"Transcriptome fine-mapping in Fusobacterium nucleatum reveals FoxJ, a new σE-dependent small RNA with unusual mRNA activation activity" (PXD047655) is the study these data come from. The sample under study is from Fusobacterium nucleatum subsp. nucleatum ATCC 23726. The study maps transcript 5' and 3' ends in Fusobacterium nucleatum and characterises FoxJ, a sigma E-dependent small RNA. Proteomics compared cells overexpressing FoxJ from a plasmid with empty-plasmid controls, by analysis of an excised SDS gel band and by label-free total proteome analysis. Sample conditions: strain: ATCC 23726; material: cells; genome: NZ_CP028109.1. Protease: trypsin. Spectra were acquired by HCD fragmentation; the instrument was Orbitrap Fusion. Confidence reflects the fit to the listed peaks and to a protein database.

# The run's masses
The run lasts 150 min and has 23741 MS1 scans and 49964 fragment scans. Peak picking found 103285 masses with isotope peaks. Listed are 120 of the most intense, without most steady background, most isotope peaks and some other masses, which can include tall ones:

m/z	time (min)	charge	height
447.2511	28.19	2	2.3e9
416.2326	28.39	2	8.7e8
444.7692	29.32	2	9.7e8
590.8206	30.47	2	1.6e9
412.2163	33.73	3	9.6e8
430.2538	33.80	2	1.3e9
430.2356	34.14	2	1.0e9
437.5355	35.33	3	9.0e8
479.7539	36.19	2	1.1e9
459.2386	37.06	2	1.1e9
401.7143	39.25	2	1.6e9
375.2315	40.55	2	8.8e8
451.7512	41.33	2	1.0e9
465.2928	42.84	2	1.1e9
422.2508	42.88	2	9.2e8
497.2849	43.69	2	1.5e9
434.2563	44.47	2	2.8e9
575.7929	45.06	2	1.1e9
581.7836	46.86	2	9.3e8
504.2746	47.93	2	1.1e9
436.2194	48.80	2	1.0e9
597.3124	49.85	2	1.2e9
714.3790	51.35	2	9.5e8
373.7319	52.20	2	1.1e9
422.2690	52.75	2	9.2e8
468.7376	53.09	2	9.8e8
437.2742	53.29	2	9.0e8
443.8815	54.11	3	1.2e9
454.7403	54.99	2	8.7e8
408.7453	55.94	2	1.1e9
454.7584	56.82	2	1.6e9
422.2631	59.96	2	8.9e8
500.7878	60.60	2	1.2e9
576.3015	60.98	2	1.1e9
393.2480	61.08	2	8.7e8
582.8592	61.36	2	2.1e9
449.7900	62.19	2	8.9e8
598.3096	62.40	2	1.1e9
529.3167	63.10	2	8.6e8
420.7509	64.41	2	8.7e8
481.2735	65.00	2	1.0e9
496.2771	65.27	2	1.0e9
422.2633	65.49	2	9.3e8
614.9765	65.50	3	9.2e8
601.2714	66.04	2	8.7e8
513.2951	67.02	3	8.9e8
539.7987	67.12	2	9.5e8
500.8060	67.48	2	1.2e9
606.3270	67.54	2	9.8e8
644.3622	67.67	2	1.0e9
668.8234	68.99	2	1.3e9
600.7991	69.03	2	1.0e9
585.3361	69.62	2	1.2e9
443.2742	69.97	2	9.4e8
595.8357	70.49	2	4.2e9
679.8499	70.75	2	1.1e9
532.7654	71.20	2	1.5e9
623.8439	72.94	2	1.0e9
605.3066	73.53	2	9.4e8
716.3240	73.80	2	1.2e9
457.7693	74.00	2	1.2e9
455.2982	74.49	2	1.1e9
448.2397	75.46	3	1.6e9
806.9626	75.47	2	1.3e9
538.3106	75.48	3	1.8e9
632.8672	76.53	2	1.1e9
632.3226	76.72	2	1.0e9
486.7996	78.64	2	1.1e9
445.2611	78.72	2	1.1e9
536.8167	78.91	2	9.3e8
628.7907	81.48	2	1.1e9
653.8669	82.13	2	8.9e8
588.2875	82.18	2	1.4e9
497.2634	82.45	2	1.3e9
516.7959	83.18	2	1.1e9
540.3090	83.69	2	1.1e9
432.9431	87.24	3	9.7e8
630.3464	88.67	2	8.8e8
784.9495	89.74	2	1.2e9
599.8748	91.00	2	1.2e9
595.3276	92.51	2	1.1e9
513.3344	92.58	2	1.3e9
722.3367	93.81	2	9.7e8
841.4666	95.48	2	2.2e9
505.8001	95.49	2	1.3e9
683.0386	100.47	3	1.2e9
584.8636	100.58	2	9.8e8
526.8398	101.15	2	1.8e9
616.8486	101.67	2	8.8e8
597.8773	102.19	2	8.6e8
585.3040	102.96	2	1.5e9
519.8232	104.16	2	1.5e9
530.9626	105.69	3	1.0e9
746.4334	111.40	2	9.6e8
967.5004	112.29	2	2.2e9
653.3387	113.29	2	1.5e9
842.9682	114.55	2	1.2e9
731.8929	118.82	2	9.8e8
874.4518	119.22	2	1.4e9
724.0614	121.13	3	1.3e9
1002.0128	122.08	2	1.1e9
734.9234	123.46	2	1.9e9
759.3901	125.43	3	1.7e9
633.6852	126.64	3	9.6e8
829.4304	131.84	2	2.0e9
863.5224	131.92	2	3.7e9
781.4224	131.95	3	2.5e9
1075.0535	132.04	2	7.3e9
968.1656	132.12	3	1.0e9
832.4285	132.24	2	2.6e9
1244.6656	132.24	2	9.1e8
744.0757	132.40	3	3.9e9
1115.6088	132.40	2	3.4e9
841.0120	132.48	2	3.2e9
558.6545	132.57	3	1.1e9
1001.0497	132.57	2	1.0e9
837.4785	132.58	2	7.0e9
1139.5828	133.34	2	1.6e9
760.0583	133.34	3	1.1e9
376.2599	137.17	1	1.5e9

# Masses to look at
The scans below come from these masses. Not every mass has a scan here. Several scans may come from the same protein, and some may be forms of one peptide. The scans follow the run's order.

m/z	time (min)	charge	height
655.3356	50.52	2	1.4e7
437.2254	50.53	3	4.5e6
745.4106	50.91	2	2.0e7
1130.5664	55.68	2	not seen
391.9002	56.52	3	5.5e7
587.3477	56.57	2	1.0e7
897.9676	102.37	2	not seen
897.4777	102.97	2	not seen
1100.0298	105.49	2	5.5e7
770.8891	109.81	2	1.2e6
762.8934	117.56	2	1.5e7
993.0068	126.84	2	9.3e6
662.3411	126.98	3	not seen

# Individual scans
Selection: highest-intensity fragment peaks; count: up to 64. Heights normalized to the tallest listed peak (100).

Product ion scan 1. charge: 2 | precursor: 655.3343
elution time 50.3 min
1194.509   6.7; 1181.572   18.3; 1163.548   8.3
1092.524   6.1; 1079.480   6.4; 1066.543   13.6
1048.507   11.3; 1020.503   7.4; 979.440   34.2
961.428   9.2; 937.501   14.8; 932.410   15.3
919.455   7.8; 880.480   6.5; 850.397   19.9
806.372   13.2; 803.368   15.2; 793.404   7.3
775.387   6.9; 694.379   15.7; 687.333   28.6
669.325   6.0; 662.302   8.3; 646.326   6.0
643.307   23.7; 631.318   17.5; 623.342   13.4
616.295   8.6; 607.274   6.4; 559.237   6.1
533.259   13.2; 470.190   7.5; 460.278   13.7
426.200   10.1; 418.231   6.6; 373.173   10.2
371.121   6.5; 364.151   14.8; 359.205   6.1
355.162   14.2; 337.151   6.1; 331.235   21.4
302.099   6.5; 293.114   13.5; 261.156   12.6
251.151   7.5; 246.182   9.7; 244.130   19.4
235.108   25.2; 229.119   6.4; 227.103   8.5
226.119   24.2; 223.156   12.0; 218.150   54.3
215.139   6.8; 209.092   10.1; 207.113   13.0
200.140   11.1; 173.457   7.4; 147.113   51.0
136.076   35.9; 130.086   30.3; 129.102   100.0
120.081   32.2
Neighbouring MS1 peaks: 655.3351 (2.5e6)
Best match: KDEGSVAYEIAK, near certain, 99%
Identified fragments: 147.113 -> y1; 218.150 -> y2; 331.235 -> y3; 460.278 -> y4; 623.342 -> y5; 694.379 -> y6; 880.480 -> y8; 937.501 -> y9; 1066.543 -> y10; 1181.572 -> y11; 244.130 -> b2; 373.173 -> b3; 616.295 -> b6; 687.333 -> b7; 850.397 -> b8; 979.440 -> b9; 1092.524 -> b10; 129.102 -> y1-18; 130.086 -> y1-17; 200.140 -> y2-18; 226.119 -> b2-18; 227.103 -> b2-17; 355.162 -> b3-18; 669.325 -> b7-18; 961.428 -> b9-18; 646.326 -> parent-18(2+); 207.113 -> AY-28 internal; 235.108 -> AY internal; 293.114 -> YE internal; 302.099 -> DEG internal; 364.151 -> AYE internal; 136.076 -> imm(Y)

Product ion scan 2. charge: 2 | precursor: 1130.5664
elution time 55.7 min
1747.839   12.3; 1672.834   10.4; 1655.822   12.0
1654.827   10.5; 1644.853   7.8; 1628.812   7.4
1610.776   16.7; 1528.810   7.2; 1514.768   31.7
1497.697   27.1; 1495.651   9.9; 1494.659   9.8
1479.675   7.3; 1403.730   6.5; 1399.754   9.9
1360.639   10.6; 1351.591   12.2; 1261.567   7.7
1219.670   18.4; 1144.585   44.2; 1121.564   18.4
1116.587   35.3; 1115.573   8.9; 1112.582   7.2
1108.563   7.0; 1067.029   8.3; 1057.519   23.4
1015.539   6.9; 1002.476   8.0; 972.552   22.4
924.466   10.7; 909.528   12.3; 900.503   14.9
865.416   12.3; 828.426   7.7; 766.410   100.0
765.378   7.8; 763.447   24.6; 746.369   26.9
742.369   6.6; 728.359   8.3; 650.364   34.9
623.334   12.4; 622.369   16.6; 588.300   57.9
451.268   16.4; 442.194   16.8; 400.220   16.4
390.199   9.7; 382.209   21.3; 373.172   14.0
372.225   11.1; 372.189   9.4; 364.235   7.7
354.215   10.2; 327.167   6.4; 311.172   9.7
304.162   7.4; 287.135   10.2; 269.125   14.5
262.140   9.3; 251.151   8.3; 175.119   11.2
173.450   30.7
Best match: AGASIIHLHVREDDGTPTQDK, near certain, 99%
Identified fragments: 262.140 -> y2; 390.199 -> y3; 588.300 -> y5; 746.369 -> y7; 1261.567 -> y11; 1360.639 -> y12; 1497.697 -> y13; 1610.776 -> y14; 1747.839 -> y15; 287.135 -> b4; 400.220 -> b5; 650.364 -> b7; 763.447 -> b8; 900.503 -> b9; 1399.754 -> b13; 1514.768 -> b14; 1672.834 -> b16; 1057.519 -> b20(2+); 372.189 -> y3-18; 373.172 -> y3-17; 728.359 -> y7-18; 1479.675 -> y13-18; 865.416 -> y15-18(2+); 269.125 -> b4-18; 382.209 -> b5-18; 1654.827 -> b16-18; 1655.822 -> b16-17; 372.225 -> a5; 622.369 -> a7; 1644.853 -> a16; 1121.564 -> parent-18(2+); 251.151 -> IH internal; 327.167 -> PTQ internal; 364.235 -> IIH internal; 442.194 -> PTQD internal; 451.268 -> SIIH internal

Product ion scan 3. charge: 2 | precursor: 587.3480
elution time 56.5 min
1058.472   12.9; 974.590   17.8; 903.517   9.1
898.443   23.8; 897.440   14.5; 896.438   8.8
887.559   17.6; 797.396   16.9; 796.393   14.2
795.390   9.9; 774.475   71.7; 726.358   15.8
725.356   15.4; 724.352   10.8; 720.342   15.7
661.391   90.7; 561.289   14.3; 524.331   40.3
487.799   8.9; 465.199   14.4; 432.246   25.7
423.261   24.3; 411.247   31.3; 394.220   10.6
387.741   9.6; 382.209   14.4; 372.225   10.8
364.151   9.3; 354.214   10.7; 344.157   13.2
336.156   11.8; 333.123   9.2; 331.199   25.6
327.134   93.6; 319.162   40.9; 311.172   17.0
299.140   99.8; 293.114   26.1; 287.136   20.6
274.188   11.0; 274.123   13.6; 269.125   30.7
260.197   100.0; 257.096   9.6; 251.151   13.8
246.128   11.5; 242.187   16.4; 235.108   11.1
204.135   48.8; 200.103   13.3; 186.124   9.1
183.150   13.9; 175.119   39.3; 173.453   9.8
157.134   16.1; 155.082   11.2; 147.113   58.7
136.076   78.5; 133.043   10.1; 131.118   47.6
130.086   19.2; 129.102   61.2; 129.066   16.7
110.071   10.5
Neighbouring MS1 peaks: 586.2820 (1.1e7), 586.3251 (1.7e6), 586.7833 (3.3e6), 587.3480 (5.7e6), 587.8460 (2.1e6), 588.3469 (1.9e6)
Compared with scan 2, this peptide measures about 1086.44 Da lighter. Recurring here: scan 2's b4. Moved by the same mass: scan 2's y14 to 524.331 (y4 here), y15 to 661.391 (y5 here).
Best match: AGASIIHLHVR, near certain, 99%
Identified fragments: 175.119 -> y1; 274.188 -> y2; 411.247 -> y3; 524.331 -> y4; 661.391 -> y5; 331.199 -> y5(2+); 774.475 -> y6; 387.741 -> y6(2+); 887.559 -> y7; 974.590 -> y8; 487.799 -> y8(2+); 129.066 -> b2; 200.103 -> b3; 287.136 -> b4; 394.220 -> y3-17; 269.125 -> b4-18; 382.209 -> b5-18; 110.071 -> imm(H)

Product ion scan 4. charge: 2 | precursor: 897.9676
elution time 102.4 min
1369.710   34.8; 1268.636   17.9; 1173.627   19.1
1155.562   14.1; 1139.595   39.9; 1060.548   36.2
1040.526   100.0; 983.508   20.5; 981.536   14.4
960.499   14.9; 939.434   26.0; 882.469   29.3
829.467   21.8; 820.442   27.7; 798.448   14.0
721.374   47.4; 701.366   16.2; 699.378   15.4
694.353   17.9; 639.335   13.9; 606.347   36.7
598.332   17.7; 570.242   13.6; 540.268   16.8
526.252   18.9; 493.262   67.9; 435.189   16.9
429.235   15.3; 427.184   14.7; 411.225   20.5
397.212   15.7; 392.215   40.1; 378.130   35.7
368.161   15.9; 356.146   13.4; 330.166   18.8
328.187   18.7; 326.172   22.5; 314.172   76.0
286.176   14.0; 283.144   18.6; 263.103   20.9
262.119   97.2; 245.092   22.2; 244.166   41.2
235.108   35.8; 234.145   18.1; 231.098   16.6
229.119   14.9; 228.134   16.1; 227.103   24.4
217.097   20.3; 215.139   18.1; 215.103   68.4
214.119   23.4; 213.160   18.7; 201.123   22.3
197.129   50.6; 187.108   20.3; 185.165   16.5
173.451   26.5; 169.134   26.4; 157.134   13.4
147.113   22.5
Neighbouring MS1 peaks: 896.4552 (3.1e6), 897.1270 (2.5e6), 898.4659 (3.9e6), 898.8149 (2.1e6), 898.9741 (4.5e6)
Best match: FNYPVIFDVTHSVQK with an M+1 precursor, very likely, 85%; or something unlisted, long shot, 15%
Identified fragments: 147.113 -> y1; 598.332 -> y5; 699.378 -> y6; 798.448 -> y7; 1060.548 -> y9; 1173.627 -> y10; 262.119 -> b2; 245.092 -> b2-17

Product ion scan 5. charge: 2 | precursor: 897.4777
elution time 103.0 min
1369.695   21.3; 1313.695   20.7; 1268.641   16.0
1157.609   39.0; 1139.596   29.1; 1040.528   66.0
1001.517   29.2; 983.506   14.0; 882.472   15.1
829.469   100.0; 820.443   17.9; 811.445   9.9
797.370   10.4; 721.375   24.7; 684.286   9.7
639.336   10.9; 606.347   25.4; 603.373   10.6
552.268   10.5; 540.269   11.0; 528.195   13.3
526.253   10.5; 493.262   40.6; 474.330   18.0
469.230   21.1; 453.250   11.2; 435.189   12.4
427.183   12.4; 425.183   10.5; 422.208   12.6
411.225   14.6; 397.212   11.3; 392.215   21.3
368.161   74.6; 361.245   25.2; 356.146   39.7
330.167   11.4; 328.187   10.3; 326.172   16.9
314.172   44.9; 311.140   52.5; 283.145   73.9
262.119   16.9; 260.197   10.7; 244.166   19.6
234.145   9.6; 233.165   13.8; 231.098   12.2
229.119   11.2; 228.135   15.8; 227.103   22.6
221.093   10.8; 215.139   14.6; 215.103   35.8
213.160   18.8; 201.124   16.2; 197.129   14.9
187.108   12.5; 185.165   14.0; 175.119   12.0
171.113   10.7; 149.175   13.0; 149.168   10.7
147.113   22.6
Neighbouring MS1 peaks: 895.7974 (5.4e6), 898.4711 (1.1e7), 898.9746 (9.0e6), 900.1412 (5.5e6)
Best match: FYGIGVGVGDPEEITLK, toss-up, 45%; or FYGIGVGVGDPEEITIK, toss-up, 45%
Identified fragments for the first candidate: 147.113 -> y1; 260.197 -> y2; 361.245 -> y3; 474.330 -> y4; 603.373 -> y5; 829.469 -> y7; 1001.517 -> y9; 1157.609 -> y11; 1313.695 -> y13; 311.140 -> b2; 368.161 -> b3; 983.506 -> y9-18; 1139.596 -> y11-18; 283.145 -> a2; 228.135 -> GIG internal; 356.146 -> PEE internal; 469.230 -> PEEI internal

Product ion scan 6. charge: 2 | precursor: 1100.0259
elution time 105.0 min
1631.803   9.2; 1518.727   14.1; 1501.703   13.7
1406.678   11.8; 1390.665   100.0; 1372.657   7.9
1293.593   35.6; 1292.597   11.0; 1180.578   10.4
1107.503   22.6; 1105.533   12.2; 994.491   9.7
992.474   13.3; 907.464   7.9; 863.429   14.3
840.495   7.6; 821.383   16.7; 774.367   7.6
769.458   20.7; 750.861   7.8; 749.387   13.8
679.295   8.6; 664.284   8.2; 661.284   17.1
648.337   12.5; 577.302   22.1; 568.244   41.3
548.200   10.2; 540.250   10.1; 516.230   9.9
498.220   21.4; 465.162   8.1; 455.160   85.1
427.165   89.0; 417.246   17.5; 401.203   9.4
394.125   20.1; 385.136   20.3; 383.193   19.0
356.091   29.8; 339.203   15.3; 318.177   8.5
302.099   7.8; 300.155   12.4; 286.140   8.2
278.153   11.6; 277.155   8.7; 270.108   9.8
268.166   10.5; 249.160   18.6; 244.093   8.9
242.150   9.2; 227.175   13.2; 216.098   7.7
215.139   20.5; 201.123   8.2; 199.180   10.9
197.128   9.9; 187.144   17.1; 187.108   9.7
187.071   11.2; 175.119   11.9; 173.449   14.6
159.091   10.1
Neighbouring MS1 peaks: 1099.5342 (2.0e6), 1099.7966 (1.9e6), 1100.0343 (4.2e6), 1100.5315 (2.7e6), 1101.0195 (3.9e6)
Best match: C[Pyro-carbamidomethyl]PDVIIQPSTGGAVGMTDLER, likely, 70%; or something unlisted, long shot, 30%
Identified fragments: 175.119 -> y1; 417.246 -> y3; 821.383 -> y7; 1105.533 -> y11; 1390.665 -> y14; 1518.727 -> y15; 1631.803 -> y16; 356.091 -> b3; 455.160 -> b4; 568.244 -> b5; 1372.657 -> y14-18; 1501.703 -> y15-17; 750.861 -> y15-18(2+); 427.165 -> a4; 540.250 -> a5; 216.098 -> TGG internal; 286.140 -> PST internal; 339.203 -> IQP internal

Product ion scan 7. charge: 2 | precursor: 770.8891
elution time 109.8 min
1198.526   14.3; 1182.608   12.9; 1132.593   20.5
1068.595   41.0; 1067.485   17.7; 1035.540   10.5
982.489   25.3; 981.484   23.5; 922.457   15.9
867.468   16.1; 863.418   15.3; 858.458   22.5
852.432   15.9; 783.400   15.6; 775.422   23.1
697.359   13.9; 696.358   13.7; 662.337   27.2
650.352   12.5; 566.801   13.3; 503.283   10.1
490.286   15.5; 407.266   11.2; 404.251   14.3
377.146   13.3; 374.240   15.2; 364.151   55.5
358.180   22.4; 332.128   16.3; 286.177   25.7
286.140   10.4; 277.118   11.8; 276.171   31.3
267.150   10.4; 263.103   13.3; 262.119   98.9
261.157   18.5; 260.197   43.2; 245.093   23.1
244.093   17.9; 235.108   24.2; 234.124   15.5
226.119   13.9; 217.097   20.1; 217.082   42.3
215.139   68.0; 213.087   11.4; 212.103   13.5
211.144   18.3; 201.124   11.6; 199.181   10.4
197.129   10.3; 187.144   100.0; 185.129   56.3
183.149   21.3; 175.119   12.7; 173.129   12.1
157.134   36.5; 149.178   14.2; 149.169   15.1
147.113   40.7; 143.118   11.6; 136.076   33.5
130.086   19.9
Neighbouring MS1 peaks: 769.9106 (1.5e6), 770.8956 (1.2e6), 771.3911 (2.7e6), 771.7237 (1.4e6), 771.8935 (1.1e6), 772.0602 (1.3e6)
Best match: FNFPLM[Oxidation]IGDETLK, near certain, 99%
Identified fragments: 147.113 -> y1; 260.197 -> y2; 490.286 -> y4; 662.337 -> y6; 775.422 -> y7; 922.457 -> y8; 1035.540 -> y9; 1132.593 -> y10; 566.801 -> y10(2+); 697.359 -> y12(2+); 262.119 -> b2; 130.086 -> y1-17; 858.458 -> y8-64; 1068.595 -> y10-64; 245.093 -> b2-17; 234.124 -> a2; 286.140 -> IGD internal; 358.180 -> PLM[Oxidation] internal
Likely also present: IAAGDMEAMFELNK [z=2] - 185.129 -> b2; 261.157 -> y2; 374.240 -> y3; 503.283 -> y4; 650.352 -> y5; 852.432 -> y7

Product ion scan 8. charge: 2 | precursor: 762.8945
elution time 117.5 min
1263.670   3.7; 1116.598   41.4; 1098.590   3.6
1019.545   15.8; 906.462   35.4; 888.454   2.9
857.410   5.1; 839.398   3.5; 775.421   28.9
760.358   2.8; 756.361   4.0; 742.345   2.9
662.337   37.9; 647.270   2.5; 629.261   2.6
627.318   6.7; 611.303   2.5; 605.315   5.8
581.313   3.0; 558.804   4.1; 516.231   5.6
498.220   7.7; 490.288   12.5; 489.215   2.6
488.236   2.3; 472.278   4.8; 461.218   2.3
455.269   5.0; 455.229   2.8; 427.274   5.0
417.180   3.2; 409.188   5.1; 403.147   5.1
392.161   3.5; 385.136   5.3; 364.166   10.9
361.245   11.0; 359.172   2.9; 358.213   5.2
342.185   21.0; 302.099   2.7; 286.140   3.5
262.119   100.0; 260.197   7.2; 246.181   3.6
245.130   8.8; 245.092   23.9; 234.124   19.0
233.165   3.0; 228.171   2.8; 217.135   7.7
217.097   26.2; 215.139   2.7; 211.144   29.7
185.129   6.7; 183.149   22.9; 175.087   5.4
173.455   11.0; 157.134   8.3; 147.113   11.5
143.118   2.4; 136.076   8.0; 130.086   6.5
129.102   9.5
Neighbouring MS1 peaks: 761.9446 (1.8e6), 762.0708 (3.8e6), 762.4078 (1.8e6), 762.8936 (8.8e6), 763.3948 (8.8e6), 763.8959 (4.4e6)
Relative to scan 7, this peptide measures about 15.99 Da lighter. The peaks in common include that scan's b2, y1, y2, y4, y6 and y7. Shifted by that mass, divided by the ion's charge: that scan's y8 to 906.462, y9 to 1019.545, y10 to 1116.598, y10(2+) to 558.804.
Best match: FNFPLMIGDETLK, near certain, 99%
Identified fragments: 147.113 -> y1; 260.197 -> y2; 361.245 -> y3; 490.288 -> y4; 605.315 -> y5; 662.337 -> y6; 775.421 -> y7; 906.462 -> y8; 1019.545 -> y9; 1116.598 -> y10; 558.804 -> y10(2+); 1263.670 -> y11; 262.119 -> b2; 409.188 -> b3; 129.102 -> y1-18; 130.086 -> y1-17; 472.278 -> y4-18; 888.454 -> y8-18; 1098.590 -> y10-18; 245.092 -> b2-17; 392.161 -> b3-17; 489.215 -> b4-17; 234.124 -> a2; 183.149 -> PL-28 internal; 211.144 -> PL internal; 215.139 -> TL internal; 217.135 -> FP-28 internal; 245.130 -> FP internal; 286.140 -> IGD internal; 302.099 -> GDE internal; 342.185 -> PLM internal; 358.213 -> FPL internal; 359.172 -> NFP internal; 403.147 -> GDET internal; 417.180 -> MIGD internal; 455.269 -> PLMI internal; 627.318 -> PLMIGD internal

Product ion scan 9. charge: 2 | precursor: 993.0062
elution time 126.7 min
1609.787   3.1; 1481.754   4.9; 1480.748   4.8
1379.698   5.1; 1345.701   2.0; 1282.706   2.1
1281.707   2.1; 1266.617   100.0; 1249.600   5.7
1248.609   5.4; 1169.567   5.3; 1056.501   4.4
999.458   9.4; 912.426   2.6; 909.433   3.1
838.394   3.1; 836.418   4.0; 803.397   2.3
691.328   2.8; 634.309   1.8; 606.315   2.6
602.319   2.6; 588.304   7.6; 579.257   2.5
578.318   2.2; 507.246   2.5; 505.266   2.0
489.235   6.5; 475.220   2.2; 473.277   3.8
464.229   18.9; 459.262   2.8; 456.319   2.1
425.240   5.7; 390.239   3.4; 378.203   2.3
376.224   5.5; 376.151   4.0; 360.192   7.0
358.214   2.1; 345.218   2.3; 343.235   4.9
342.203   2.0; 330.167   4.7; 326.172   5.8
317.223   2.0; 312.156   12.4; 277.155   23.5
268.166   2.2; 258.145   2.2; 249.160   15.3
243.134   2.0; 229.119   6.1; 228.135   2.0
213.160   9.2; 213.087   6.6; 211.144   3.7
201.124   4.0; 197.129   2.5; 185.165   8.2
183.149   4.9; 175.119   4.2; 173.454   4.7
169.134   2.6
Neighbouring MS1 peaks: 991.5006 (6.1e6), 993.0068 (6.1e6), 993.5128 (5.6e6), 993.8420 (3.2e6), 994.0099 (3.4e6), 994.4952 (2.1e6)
Best match: YLVETIPGISSFVDMASR, near certain, 99%
Identified fragments: 175.119 -> y1; 464.229 -> y4; 579.257 -> y5; 912.426 -> y8; 999.458 -> y9; 1169.567 -> y11; 1266.617 -> y12; 1379.698 -> y13; 1480.748 -> y14; 1609.787 -> y15; 277.155 -> b2; 376.224 -> b3; 505.266 -> b4; 606.315 -> b5; 1248.609 -> y12-18; 1249.600 -> y12-17; 358.214 -> b3-18; 588.304 -> b5-18; 249.160 -> a2; 578.318 -> a5; 183.149 -> IP-28 internal; 185.165 -> LV-28 internal; 201.124 -> IS internal; 211.144 -> IP internal; 213.160 -> LV internal; 229.119 -> VE internal; 258.145 -> GIS internal; 268.166 -> IPG internal; 312.156 -> VET-18 internal; 330.167 -> VET internal; 342.203 -> LVE internal; 1481.754 -> y14 isotope

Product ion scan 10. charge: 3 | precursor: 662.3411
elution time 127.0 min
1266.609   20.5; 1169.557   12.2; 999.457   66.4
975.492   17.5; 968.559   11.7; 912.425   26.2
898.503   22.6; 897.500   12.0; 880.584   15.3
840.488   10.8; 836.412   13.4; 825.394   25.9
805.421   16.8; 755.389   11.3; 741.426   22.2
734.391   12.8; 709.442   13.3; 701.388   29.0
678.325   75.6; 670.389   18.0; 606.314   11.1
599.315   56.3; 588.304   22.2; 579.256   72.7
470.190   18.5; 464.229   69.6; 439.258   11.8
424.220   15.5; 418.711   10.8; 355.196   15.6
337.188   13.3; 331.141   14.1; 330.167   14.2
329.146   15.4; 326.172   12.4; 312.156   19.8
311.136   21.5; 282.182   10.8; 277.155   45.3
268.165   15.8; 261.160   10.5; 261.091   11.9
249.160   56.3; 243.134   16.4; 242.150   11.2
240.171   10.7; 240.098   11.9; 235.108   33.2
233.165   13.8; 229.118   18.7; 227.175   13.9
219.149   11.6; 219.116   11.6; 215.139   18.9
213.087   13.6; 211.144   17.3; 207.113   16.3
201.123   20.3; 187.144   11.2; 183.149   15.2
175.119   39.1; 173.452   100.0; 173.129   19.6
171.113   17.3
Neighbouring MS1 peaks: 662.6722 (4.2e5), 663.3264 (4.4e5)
Same neutral mass as scan 9, at another charge and at about the same time. Recurring here: scan 9's b5, y1, y4, y5, y8, y9, y11 and y12.
Best match: YLVETIPGISSFVDMASR, near certain, 99%
Identified fragments: 175.119 -> y1; 464.229 -> y4; 579.256 -> y5; 678.325 -> y6; 825.394 -> y7; 912.425 -> y8; 999.457 -> y9; 1169.557 -> y11; 1266.609 -> y12; 277.155 -> b2; 606.314 -> b5; 588.304 -> b5-18; 701.388 -> b6-18; 249.160 -> a2; 268.165 -> IPG internal; 312.156 -> VET-18 internal; 330.167 -> VET internal; 355.196 -> PGIS internal

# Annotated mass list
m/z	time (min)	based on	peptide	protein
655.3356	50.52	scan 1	KDEGSVAYEIAK	cobI
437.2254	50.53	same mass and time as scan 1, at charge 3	KDEGSVAYEIAK	cobI
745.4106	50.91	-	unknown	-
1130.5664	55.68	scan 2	AGASIIHLHVREDDGTPTQDK	kce
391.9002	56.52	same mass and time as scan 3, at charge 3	AGASIIHLHVR	kce
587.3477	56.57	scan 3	AGASIIHLHVR	kce
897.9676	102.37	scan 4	FNYPVIFDVTHSVQK with an M+1 precursor	kdsA
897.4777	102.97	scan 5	FYGIGVGVGDPEEITLK (I or L uncertain)	cobI
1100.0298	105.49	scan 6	C[Pyro-carbamidomethyl]PDVIIQPSTGGAVGMTDLER (uncertain)	kce, if the peptide is right
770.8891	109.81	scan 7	FNFPLM[Oxidation]IGDETLK	cobI
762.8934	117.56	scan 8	FNFPLMIGDETLK	cobI
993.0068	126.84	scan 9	YLVETIPGISSFVDMASR	cobI
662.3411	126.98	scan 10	YLVETIPGISSFVDMASR	cobI

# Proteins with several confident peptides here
- Scans 1, 5, 7, 8, 9 and 10: 4 peptides of Cobalt-precorrin-2 C(20)-methyltransferase (cobI, D5RA02). These scans cover residues 5-21, 39-50 and 119-149 of its 240 residues.
- Scans 2 and 3: 2 peptides of 3-keto-5-aminohexanoate cleavage enzyme (kce, Q8RHX2). These scans cover residues 41-61 of its 272 residues. Scan 6 may belong here too.